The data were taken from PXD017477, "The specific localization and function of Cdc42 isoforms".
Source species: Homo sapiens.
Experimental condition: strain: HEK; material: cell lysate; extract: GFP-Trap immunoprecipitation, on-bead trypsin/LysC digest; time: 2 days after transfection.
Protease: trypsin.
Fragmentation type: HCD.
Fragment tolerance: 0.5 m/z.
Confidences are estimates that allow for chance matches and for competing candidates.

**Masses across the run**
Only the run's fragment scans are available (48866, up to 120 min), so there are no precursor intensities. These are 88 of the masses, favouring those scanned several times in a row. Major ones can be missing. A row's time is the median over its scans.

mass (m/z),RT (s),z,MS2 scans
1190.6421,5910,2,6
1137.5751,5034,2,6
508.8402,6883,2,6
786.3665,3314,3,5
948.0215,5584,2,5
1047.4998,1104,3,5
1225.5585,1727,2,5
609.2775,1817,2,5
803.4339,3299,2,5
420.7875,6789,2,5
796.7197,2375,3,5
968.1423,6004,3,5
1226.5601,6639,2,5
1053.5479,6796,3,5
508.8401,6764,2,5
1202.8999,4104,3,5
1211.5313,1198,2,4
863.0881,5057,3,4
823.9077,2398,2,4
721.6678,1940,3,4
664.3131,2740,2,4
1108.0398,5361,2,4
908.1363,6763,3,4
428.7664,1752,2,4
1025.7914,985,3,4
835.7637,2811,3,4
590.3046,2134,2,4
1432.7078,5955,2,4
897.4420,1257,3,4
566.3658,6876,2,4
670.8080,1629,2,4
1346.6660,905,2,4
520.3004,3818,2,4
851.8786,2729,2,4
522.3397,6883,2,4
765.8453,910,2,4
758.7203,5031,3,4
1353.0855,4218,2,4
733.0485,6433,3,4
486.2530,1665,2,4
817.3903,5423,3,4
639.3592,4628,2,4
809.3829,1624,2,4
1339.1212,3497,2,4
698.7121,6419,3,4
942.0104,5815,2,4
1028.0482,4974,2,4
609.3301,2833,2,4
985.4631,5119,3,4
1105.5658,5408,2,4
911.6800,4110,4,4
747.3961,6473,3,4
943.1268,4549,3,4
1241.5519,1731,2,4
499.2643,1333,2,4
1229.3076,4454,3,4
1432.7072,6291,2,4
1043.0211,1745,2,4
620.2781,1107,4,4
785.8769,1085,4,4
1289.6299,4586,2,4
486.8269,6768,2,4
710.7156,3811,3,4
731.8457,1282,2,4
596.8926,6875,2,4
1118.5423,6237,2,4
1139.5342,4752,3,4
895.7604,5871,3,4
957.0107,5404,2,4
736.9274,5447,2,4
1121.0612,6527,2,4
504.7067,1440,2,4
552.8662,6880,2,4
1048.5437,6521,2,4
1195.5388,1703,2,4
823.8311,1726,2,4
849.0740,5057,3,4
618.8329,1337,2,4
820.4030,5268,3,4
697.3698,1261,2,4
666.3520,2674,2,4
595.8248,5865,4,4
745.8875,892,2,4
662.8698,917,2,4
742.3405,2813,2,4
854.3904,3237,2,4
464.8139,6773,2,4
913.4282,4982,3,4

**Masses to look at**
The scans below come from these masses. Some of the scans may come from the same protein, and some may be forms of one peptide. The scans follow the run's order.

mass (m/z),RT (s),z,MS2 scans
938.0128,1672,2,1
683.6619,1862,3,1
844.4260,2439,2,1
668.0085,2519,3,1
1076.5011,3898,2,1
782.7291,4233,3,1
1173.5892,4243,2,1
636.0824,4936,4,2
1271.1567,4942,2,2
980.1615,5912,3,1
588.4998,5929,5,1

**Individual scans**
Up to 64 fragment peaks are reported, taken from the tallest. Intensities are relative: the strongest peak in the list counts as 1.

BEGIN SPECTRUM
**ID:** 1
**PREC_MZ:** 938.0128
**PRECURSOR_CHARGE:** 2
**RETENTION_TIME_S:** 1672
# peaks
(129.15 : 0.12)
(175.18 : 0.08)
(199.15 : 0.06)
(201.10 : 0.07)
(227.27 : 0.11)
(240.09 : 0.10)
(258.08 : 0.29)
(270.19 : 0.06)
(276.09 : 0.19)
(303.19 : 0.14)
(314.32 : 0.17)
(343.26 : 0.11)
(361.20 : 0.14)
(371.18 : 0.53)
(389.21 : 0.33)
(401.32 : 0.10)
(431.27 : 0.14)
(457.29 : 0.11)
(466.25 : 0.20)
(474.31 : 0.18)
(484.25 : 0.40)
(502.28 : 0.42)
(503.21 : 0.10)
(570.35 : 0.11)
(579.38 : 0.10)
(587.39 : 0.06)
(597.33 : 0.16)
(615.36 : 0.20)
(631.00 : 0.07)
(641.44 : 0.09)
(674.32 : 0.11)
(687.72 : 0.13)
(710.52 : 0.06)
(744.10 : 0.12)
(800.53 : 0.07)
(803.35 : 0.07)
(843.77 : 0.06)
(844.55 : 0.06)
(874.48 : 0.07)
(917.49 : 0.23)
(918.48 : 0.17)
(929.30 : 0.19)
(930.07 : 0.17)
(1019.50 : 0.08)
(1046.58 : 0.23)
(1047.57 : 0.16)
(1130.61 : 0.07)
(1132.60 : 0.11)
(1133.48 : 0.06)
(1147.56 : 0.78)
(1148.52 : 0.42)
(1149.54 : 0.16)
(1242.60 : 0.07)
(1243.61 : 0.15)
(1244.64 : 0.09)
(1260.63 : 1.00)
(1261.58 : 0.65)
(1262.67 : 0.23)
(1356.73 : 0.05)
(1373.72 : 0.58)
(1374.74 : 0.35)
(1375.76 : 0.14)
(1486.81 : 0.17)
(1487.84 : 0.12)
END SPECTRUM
Likeliest peptide: TSSLLILTENENEKRK (prob. 99%)
Source protein: Serine/threonine-protein kinase MRCK beta (CDC42BPB, Q9Y5S2)
Explained peaks:
* 303.19 = y2
* 431.27 = y3
* 674.32 = y5
* 803.35 = y6
* 917.49 = y7
* 1046.58 = y8
* 1147.56 = y9
* 1260.63 = y10
* 631.00 = y10^2
* 1373.72 = y11
* 1486.81 = y12
* 744.10 = y12^2
* 800.53 = y13^2
* 276.09 = b3
* 389.21 = b4
* 502.28 = b5
* 615.36 = b6
* 129.15 = y1-H2O
* 1130.61 = y9-NH3
* 1242.60 = y10-H2O
* 1243.61 = y10-NH3
* 1356.73 = y11-NH3
* 258.08 = b3-H2O
* 371.18 = b4-H2O
* 484.25 = b5-H2O
* 597.33 = b6-H2O
* 710.52 = b7-H2O
* 361.20 = a4
* 474.31 = a5
* 587.39 = a6
* 929.30 = prec-H2O^2
* 503.21 = b5 isotope
* 918.48 = y7 isotope
* 1047.57 = y8 isotope
* 1148.52 = y9 isotope
* 1244.64 = y10-NH3 isotope
* 1261.58 = y10 isotope
* 1374.74 = y11 isotope
* 1487.84 = y12 isotope

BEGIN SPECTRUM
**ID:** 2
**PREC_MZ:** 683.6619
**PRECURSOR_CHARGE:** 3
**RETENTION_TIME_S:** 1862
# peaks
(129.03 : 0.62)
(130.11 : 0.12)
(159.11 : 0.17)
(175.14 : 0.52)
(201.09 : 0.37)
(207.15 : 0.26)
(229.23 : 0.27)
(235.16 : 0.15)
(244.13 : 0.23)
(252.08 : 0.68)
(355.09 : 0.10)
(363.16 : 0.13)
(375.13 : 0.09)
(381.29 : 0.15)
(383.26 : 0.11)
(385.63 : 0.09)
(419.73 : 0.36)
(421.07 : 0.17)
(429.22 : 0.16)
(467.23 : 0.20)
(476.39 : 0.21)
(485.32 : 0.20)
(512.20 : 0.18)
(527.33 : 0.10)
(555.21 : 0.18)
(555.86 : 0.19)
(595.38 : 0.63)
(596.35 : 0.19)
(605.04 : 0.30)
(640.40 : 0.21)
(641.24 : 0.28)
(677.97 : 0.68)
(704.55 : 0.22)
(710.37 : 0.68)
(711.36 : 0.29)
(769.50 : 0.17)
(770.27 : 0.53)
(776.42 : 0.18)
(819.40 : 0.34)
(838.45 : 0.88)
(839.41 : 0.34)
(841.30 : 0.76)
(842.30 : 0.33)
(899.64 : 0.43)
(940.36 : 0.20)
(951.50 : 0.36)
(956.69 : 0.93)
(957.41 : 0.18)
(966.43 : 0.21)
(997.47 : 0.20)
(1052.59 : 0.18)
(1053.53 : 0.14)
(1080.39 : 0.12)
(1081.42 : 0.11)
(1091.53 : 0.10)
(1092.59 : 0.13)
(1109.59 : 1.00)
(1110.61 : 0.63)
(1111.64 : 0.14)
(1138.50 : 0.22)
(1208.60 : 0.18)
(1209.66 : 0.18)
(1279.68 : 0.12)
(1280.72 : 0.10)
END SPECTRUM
Likeliest peptide: HNEMEEAVGTIKDKYER (prob. 99%)
Source protein: Serine/threonine-protein kinase MRCK beta (CDC42BPB, Q9Y5S2)
Explained peaks:
* 175.14 = y1
* 467.23 = y3
* 595.38 = y4
* 710.37 = y5
* 838.45 = y6
* 419.73 = y6^2
* 951.50 = y7
* 476.39 = y7^2
* 1052.59 = y8
* 1109.59 = y9
* 555.21 = y9^2
* 1208.60 = y10
* 605.04 = y10^2
* 1279.68 = y11
* 640.40 = y11^2
* 769.50 = y13^2
* 899.64 = y15^2
* 956.69 = y16^2
* 252.08 = b2
* 381.29 = b3
* 512.20 = b4
* 641.24 = b5
* 770.27 = b6
* 385.63 = b6^2
* 841.30 = b7
* 421.07 = b7^2
* 940.36 = b8
* 997.47 = b9
* 1092.59 = y9-NH3
* 235.16 = b2-NH3
* 363.16 = b3-H2O
* 677.97 = prec-H2O^3
* 596.35 = y4 isotope
* 711.36 = y5 isotope
* 839.41 = y6 isotope
* 842.30 = b7 isotope
* 1053.53 = y8 isotope
* 1110.61 = y9 isotope
* 1280.72 = y11 isotope

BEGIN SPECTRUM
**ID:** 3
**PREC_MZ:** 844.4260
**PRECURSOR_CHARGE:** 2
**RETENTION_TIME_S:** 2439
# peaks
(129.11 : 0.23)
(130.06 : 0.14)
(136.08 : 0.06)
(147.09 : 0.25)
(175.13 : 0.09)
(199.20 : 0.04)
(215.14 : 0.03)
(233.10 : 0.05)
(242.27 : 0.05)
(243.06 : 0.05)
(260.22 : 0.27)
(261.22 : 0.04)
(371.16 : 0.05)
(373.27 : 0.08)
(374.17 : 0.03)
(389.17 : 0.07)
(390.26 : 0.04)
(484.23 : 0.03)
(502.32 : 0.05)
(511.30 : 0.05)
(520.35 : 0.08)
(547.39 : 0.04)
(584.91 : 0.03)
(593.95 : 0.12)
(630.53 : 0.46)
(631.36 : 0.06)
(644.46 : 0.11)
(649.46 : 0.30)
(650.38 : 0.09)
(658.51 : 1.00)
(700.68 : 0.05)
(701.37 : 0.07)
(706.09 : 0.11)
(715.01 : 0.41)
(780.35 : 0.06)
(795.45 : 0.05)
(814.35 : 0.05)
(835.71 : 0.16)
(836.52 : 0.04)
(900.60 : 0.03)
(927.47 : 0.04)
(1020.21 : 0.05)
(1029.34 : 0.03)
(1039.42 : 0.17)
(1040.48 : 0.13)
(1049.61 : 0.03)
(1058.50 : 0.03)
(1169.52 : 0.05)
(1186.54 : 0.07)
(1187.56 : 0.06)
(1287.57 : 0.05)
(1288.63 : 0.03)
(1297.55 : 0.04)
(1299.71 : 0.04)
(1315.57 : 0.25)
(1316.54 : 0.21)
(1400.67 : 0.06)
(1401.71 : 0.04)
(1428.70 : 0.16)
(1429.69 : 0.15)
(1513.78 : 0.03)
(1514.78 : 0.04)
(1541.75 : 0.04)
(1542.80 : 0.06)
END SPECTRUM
Likeliest peptide: EMQLHREDFEIIK (prob. 99%)
Source protein: Serine/threonine-protein kinase MRCK beta (CDC42BPB, Q9Y5S2)
Explained peaks:
* 147.09 = y1
* 260.22 = y2
* 373.27 = y3
* 649.46 = y5
* 1049.61 = y8
* 1299.71 = y10
* 389.17 = b3
* 795.45 = b6
* 1039.42 = b8
* 520.35 = b8^2
* 1315.57 = b10
* 658.51 = b10^2
* 1428.70 = b11
* 129.11 = y1-H2O
* 242.27 = y2-H2O
* 243.06 = b2-H2O
* 371.16 = b3-H2O
* 484.23 = b4-H2O
* 1297.55 = b10-H2O
* 233.10 = a2
* 1287.57 = a10
* 1400.67 = a11
* 1513.78 = a12
* 593.95 = y9^2 or b9^2
* 835.71 = prec-H2O^2
* 1040.48 = b8 isotope
* 1316.54 = b10 isotope
* 1429.69 = b11 isotope

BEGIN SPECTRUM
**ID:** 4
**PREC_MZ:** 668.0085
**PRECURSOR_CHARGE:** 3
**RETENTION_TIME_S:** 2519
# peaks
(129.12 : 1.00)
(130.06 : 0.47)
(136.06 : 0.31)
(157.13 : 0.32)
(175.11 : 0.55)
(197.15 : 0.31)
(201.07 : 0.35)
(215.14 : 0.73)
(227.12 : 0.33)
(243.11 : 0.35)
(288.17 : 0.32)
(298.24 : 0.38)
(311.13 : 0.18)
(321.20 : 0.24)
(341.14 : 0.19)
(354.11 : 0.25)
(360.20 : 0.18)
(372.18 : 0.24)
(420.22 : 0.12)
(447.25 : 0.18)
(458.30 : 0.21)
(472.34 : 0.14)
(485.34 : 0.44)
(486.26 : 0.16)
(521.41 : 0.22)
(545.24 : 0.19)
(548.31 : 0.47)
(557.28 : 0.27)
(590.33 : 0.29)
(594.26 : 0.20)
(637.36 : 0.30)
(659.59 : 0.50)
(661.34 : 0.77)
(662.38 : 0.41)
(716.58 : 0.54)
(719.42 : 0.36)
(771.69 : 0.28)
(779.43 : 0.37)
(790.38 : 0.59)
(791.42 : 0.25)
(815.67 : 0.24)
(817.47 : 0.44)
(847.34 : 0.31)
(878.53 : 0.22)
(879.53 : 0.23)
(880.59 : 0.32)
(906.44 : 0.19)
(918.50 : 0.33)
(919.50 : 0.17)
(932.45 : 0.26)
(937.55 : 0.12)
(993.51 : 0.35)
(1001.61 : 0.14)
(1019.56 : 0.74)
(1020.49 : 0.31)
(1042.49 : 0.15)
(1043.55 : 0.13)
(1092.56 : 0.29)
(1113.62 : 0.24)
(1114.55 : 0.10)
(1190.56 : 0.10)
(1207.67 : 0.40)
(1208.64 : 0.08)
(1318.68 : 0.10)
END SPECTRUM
Likeliest peptide: KELEAQLDDAVAEASKER (prob. 90%); else ELEAQLDDAVAEASKERK (prob. 10%)
Another sequence also explains some of the peaks.
Source protein: Serine/threonine-protein kinase MRCK beta (CDC42BPB, Q9Y5S2)
Explained peaks, assuming the first:
* 175.11 = y1
* 590.33 = y5
* 719.42 = y6
* 360.20 = y6^2
* 790.38 = y7
* 321.20 = y9^3
* 1190.56 = y11
* 716.58 = y13^2
* 937.55 = y17^2
* 1042.49 = b9
* 1113.62 = b10
* 557.28 = b10^2
* 157.13 = y1-H2O
* 354.11 = b3-NH3
* 791.42 = y7 isotope
* 1114.55 = b10 isotope

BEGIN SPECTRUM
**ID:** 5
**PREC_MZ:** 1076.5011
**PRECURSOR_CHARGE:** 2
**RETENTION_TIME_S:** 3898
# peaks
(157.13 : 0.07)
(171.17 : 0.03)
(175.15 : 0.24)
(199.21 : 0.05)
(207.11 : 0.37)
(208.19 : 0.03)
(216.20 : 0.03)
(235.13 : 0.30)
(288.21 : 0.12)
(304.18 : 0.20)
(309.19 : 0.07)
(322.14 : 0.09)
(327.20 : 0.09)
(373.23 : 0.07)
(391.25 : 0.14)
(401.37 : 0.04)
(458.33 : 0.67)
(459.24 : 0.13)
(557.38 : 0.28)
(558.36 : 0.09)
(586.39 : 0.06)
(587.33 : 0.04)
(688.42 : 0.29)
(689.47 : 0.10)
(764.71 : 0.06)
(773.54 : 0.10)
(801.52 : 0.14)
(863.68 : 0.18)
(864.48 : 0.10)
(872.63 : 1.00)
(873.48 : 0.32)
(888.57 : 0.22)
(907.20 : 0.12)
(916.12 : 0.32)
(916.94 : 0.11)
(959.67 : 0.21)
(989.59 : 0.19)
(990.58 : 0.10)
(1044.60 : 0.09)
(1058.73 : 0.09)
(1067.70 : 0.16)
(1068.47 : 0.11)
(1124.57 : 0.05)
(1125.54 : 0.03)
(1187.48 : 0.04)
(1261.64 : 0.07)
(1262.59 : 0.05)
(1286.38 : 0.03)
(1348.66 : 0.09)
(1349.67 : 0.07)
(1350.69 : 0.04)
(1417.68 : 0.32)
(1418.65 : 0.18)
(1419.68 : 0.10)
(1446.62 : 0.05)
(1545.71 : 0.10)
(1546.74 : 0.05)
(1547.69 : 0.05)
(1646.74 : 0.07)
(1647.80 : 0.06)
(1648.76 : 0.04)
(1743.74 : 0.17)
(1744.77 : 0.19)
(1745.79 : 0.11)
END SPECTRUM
Likeliest peptide: SFSSPTQCS[-18.0106]H[+15.9949]CTSLMVGLIR (prob. 40%); else another sequence or form (prob. 60%)
Source protein: Serine/threonine-protein kinase MRCK beta (CDC42BPB, Q9Y5S2), if the peptide is right
Explained peaks:
* 175.15 = y1
* 288.21 = y2
* 401.37 = y3
* 458.33 = y4
* 557.38 = y5
* 688.42 = y6
* 801.52 = y7
* 888.57 = y8
* 989.59 = y9
* 1417.68 = y13
* 1545.71 = y14
* 773.54 = y14^2
* 1646.74 = y15
* 1743.74 = y16
* 872.63 = y16^2
* 916.12 = y17^2
* 959.67 = y18^2
* 235.13 = b2
* 322.14 = b3
* 157.13 = y1-H2O
* 304.18 = b3-H2O
* 391.25 = b4-H2O
* 1446.62 = b14-H2O
* 207.11 = a2
* 907.20 = y17-H2O^2 or b9
* 1067.70 = prec-H2O^2
* 459.24 = y4 isotope
* 558.36 = y5 isotope
* 689.47 = y6 isotope
* 990.58 = y9 isotope
* 1418.65 = y13 isotope
* 1546.74 = y14 isotope
* 1647.80 = y15 isotope
* 1744.77 = y16 isotope

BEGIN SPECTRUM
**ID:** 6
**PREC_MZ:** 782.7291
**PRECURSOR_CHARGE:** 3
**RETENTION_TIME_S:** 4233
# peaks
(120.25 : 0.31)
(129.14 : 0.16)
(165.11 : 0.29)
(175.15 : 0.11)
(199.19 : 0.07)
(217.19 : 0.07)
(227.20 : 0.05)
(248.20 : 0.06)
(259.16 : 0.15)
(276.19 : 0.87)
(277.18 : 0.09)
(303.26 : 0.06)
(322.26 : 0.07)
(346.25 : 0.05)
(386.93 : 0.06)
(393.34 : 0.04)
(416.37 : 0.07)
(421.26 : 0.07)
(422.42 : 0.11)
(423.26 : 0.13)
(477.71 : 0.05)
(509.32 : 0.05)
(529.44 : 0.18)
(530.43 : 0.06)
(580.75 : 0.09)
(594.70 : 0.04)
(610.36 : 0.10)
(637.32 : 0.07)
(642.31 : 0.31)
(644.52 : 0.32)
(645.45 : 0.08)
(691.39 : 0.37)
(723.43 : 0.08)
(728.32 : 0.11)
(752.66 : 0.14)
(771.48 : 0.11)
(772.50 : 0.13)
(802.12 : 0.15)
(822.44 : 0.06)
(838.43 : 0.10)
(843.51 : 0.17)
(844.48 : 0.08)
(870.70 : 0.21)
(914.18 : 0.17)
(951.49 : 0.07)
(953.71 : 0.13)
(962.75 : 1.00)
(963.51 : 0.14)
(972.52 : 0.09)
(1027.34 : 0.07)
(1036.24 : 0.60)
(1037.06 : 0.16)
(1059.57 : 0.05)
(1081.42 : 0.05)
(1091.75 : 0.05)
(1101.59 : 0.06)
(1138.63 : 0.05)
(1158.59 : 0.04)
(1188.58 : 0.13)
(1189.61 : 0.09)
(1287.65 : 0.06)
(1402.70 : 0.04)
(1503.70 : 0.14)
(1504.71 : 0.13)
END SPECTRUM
Likeliest peptide: FQFPSHVTDVSEEAKDLIQR (prob. 99%)
Source protein: Serine/threonine-protein kinase MRCK beta (CDC42BPB, Q9Y5S2)
Explained peaks:
* 175.15 = y1
* 303.26 = y2
* 416.37 = y3
* 529.44 = y4
* 772.50 = y6
* 386.93 = y6^2
* 843.51 = y7
* 972.52 = y8
* 1101.59 = y9
* 1188.58 = y10
* 1287.65 = y11
* 1402.70 = y12
* 802.12 = y14^2
* 870.70 = y15^2
* 580.75 = y15^3
* 914.18 = y16^2
* 962.75 = y17^2
* 642.31 = y17^3
* 1036.24 = y18^2
* 691.39 = y18^3
* 276.19 = b2
* 423.26 = b3
* 1059.57 = b9
* 1158.59 = b10
* 953.71 = y17-H2O^2
* 259.16 = b2-NH3
* 248.20 = a2
* 422.42 = b7^2 or y7^2
* 644.52 = y11^2 or y5
* 752.66 = y13^2 or b13^2
* 1503.70 = b13 or y13
* 120.25 = imm(F)
* 844.48 = y7 isotope
* 1189.61 = y10 isotope

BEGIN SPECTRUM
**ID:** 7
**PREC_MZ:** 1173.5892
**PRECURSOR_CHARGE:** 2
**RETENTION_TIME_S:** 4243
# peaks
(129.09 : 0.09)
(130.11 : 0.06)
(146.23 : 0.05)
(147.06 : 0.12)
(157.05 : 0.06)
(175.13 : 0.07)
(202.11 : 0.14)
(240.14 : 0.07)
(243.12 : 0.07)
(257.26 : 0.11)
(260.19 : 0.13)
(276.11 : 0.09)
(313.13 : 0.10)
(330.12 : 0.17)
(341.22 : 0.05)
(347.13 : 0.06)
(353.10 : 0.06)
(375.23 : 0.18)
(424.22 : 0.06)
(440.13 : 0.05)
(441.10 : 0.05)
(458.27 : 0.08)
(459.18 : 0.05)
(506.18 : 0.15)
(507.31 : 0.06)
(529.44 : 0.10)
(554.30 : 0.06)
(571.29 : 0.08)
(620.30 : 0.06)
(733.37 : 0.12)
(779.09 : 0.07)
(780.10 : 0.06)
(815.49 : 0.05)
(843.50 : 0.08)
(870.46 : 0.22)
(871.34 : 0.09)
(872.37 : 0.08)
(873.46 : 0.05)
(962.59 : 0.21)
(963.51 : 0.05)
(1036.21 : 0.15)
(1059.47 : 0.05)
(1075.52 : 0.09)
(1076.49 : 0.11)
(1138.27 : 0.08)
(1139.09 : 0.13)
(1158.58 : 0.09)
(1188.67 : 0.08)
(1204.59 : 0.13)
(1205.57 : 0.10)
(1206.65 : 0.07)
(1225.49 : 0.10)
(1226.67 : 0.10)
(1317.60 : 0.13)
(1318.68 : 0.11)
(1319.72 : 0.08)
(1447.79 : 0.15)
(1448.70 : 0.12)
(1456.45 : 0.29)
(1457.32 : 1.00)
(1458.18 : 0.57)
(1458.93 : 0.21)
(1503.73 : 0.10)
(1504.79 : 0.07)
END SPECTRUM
The same neutral mass as scan 6, in a different charge state and at about the same time. Shared peaks include scan 6's b9, b10, y1, y4, y10, y15^2, y17^2 and y18^2.
Likeliest peptide: FQFPSHVTDVSEEAKDLIQR (prob. 90%)
Source protein: Serine/threonine-protein kinase MRCK beta (CDC42BPB, Q9Y5S2)
Explained peaks:
* 175.13 = y1
* 529.44 = y4
* 1188.67 = y10
* 870.46 = y15^2
* 962.59 = y17^2
* 1036.21 = y18^2
* 276.11 = b2
* 1059.47 = b9
* 1158.58 = b10
* 157.05 = y1-H2O
* 815.49 = a7
* 843.50 = y7 or b7
* 1503.73 = y13 or b13

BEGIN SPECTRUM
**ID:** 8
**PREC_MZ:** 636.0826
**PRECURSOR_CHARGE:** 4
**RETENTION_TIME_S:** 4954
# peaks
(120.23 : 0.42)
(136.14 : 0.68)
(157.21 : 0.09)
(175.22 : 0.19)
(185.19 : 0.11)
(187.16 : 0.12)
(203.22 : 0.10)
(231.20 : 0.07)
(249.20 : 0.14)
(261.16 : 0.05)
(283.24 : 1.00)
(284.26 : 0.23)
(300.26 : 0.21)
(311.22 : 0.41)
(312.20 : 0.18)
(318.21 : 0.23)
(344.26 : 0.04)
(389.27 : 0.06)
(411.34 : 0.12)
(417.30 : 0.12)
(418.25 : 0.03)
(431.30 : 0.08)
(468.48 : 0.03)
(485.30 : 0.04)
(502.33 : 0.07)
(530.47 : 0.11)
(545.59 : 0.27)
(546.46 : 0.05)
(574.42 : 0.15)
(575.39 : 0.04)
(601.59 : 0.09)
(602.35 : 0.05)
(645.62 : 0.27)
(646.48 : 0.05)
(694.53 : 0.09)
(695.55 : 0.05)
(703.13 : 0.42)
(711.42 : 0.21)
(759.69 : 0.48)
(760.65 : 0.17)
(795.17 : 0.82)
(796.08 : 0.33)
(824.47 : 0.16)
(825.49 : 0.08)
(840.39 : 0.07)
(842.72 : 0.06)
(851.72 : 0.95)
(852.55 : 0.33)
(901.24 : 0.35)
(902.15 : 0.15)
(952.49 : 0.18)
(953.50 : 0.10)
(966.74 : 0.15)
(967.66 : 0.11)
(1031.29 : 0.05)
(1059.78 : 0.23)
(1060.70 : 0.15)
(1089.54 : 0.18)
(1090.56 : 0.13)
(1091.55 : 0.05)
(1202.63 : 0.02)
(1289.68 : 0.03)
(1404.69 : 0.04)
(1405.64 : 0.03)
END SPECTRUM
Likeliest peptide: FYIGEMVLAIDSIHQLHYVHR (prob. 99%)
Source protein: Serine/threonine-protein kinase MRCK beta (CDC42BPB, Q9Y5S2)
Explained peaks:
* 175.22 = y1
* 312.20 = y2
* 411.34 = y3
* 574.42 = y4
* 711.42 = y5
* 824.47 = y6
* 952.49 = y7
* 1089.54 = y8
* 545.59 = y8^2
* 1202.63 = y9
* 1289.68 = y10
* 645.62 = y10^2
* 1404.69 = y11
* 703.13 = y11^2
* 759.69 = y12^2
* 795.17 = y13^2
* 530.47 = y13^3
* 851.72 = y14^2
* 901.24 = y15^2
* 966.74 = y16^2
* 1031.29 = y17^2
* 1059.78 = y18^2
* 311.22 = b2
* 840.39 = b7
* 842.72 = y14-H2O^2
* 283.24 = a2
* 120.23 = imm(F)
* 136.14 = imm(Y)
* 575.39 = y4 isotope
* 825.49 = y6 isotope
* 1090.56 = y8 isotope
* 1405.64 = y11 isotope

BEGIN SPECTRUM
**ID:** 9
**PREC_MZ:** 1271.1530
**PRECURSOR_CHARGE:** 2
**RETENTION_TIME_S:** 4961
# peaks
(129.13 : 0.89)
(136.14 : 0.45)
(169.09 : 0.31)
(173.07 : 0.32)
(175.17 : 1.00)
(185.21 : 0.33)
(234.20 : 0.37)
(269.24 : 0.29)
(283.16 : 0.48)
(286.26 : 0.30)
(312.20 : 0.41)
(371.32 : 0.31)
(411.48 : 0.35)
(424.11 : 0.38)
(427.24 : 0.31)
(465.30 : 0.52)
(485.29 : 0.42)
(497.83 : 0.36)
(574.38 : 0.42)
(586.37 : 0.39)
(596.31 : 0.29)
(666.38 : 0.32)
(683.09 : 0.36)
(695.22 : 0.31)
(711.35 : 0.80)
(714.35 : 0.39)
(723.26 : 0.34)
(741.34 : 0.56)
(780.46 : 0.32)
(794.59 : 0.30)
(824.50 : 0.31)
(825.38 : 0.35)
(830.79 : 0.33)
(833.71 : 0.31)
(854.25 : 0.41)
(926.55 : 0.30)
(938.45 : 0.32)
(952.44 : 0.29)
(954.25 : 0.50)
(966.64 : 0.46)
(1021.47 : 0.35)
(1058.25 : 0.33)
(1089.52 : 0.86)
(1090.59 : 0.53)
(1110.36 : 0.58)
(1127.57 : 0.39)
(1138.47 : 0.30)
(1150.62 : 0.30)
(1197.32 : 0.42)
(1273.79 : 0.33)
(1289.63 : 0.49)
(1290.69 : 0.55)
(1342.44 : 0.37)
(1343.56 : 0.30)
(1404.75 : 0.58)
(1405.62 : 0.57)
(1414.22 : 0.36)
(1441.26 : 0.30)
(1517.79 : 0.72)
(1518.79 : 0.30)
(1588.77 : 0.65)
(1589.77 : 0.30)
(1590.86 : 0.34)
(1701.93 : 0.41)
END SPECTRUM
The same neutral mass as scan 8, in a different charge state and at about the same time. Recurring here: scan 8's y4, y5, y6, y7, y8, y10, y11 and y16^2.
Likeliest peptide: FYIGEMVLAIDSIHQLHYVHR (prob. 99%)
Source protein: Serine/threonine-protein kinase MRCK beta (CDC42BPB, Q9Y5S2)
Explained peaks:
* 175.17 = y1
* 312.20 = y2
* 574.38 = y4
* 711.35 = y5
* 824.50 = y6
* 952.44 = y7
* 1089.52 = y8
* 1289.63 = y10
* 1404.75 = y11
* 1517.79 = y12
* 1588.77 = y13
* 1701.93 = y14
* 966.64 = y16^2
* 424.11 = b3
* 741.34 = b6
* 723.26 = b6-H2O
* 283.16 = a2
* 136.14 = imm(Y)
* 1090.59 = y8 isotope
* 1405.62 = y11 isotope
* 1518.79 = y12 isotope

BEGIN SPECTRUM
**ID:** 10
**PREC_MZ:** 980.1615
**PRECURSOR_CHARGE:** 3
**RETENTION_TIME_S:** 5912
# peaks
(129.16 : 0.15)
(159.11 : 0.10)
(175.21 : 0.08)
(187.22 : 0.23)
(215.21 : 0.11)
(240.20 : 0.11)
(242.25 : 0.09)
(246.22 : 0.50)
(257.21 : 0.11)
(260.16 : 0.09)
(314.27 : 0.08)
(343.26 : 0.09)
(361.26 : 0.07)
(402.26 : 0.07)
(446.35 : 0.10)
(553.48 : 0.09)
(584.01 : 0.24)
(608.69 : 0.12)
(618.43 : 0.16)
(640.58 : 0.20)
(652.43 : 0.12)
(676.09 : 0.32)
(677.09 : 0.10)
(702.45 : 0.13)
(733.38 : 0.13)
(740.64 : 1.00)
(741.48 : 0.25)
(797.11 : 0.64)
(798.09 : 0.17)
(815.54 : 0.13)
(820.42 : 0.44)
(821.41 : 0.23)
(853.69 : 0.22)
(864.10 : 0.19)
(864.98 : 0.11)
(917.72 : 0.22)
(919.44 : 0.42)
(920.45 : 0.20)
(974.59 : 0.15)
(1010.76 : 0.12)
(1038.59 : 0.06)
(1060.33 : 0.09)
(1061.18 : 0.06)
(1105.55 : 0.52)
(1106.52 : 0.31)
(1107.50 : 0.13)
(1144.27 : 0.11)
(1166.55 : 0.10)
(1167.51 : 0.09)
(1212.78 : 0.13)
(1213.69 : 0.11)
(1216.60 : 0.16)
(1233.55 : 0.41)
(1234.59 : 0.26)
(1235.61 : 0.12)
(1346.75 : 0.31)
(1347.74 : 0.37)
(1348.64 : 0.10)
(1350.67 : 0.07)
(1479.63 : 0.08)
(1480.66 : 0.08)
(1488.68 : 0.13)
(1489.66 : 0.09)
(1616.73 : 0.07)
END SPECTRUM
Likeliest peptide: KESVAHWEAQIAEIIQWVSDEKDAR (prob. 99%)
Source protein: Serine/threonine-protein kinase MRCK beta (CDC42BPB, Q9Y5S2)
Explained peaks:
* 175.21 = y1
* 246.22 = y2
* 361.26 = y3
* 618.43 = y5
* 733.38 = y6
* 820.42 = y7
* 919.44 = y8
* 1105.55 = y9
* 553.48 = y9^2
* 1233.55 = y10
* 1346.75 = y11
* 1144.27 = y19^2
* 1212.78 = y20^2
* 652.43 = b6
* 1038.59 = b9
* 1166.55 = b10
* 584.01 = b10^2
* 640.58 = b11^2
* 1350.67 = b12
* 676.09 = b12^2
* 1479.63 = b13
* 740.64 = b13^2
* 797.11 = b14^2
* 853.69 = b15^2
* 917.72 = b16^2
* 1010.76 = b17^2
* 1060.33 = b18^2
* 343.26 = y3-H2O
* 240.20 = b2-H2O
* 1216.60 = y10-NH3 or b21-H2O^2
* 974.59 = prec-H2O^3
* 159.11 = imm(W)
* 920.45 = y8 isotope
* 1106.52 = y9 isotope
* 1167.51 = b10 isotope
* 1234.59 = y10 isotope
* 1480.66 = b13 isotope

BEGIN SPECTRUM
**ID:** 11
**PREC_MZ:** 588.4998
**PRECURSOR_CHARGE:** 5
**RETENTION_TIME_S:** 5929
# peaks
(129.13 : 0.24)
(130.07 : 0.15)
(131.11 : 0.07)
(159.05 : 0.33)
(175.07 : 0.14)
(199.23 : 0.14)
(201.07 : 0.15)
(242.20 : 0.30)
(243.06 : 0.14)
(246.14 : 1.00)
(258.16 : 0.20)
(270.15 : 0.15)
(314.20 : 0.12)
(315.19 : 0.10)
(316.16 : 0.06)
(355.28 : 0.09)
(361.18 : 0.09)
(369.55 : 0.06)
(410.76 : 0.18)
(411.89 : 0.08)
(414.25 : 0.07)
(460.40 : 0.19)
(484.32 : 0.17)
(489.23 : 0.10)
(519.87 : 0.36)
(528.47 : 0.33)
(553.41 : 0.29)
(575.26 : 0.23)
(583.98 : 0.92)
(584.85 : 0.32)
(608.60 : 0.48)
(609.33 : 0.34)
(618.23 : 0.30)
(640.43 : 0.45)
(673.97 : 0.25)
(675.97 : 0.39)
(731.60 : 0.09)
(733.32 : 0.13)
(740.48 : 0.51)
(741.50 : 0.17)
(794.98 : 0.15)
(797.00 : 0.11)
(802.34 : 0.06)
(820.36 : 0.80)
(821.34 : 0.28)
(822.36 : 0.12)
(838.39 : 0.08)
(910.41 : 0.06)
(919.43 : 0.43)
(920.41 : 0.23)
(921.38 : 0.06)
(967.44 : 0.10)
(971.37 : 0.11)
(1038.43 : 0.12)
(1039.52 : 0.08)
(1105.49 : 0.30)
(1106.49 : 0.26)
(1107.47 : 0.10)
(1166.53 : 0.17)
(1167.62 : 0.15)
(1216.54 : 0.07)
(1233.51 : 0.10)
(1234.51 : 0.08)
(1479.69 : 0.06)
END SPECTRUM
Same neutral mass as scan 10, at another charge and at about the same time. Recurring here: that scan's y3, y5, y6, y7, y8, y9, y9^2 and y10.
Likeliest peptide: KESVAHWEAQIAEIIQWVSDEKDAR (prob. 99%)
Source protein: Serine/threonine-protein kinase MRCK beta (CDC42BPB, Q9Y5S2)
Explained peaks:
* 175.07 = y1
* 246.14 = y2
* 361.18 = y3
* 489.23 = y4
* 618.23 = y5
* 733.32 = y6
* 820.36 = y7
* 919.43 = y8
* 460.40 = y8^2
* 1105.49 = y9
* 553.41 = y9^2
* 1233.51 = y10
* 794.98 = y13^2
* 258.16 = b2
* 838.39 = b7
* 967.44 = b8
* 484.32 = b8^2
* 1038.43 = b9
* 519.87 = b9^2
* 1166.53 = b10
* 583.98 = b10^2
* 640.43 = b11^2
* 675.97 = b12^2
* 1479.69 = b13
* 740.48 = b13^2
* 797.00 = b14^2
* 802.34 = y7-H2O
* 410.76 = y7^2 or b7-H2O^2
* 673.97 = y11^2 or b17^3
* 159.05 = imm(W)
* 920.41 = y8 isotope
* 1039.52 = b9 isotope
* 1106.49 = y9 isotope
* 1167.62 = b10 isotope
* 1234.51 = y10 isotope

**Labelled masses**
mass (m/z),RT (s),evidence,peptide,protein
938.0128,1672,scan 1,TSSLLILTENENEKRK,CDC42BPB
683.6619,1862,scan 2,HNEMEEAVGTIKDKYER,CDC42BPB
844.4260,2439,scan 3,EMQLHREDFEIIK,CDC42BPB
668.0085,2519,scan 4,KELEAQLDDAVAEASKER,CDC42BPB
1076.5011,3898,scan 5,SFSSPTQCS[-18.0106]H[+15.9949]CTSLMVGLIR (only a guess),"CDC42BPB, if the peptide is right"
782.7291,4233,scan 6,FQFPSHVTDVSEEAKDLIQR,CDC42BPB
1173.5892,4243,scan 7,FQFPSHVTDVSEEAKDLIQR,CDC42BPB
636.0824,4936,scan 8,FYIGEMVLAIDSIHQLHYVHR,CDC42BPB
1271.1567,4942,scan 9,FYIGEMVLAIDSIHQLHYVHR,CDC42BPB
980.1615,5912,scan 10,KESVAHWEAQIAEIIQWVSDEKDAR,CDC42BPB
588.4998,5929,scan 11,KESVAHWEAQIAEIIQWVSDEKDAR,CDC42BPB

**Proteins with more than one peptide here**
- Scans 1, 2, 3, 4, 6, 7, 8, 9, 10 and 11: 7 peptides of Serine/threonine-protein kinase MRCK beta (CDC42BPB, Q9Y5S2). These scans cover residues 68-80, 179-199, 300-319, 627-644, 748-764, 808-832 and 1189-1204 of its 1711 residues. Scan 5 may belong here too.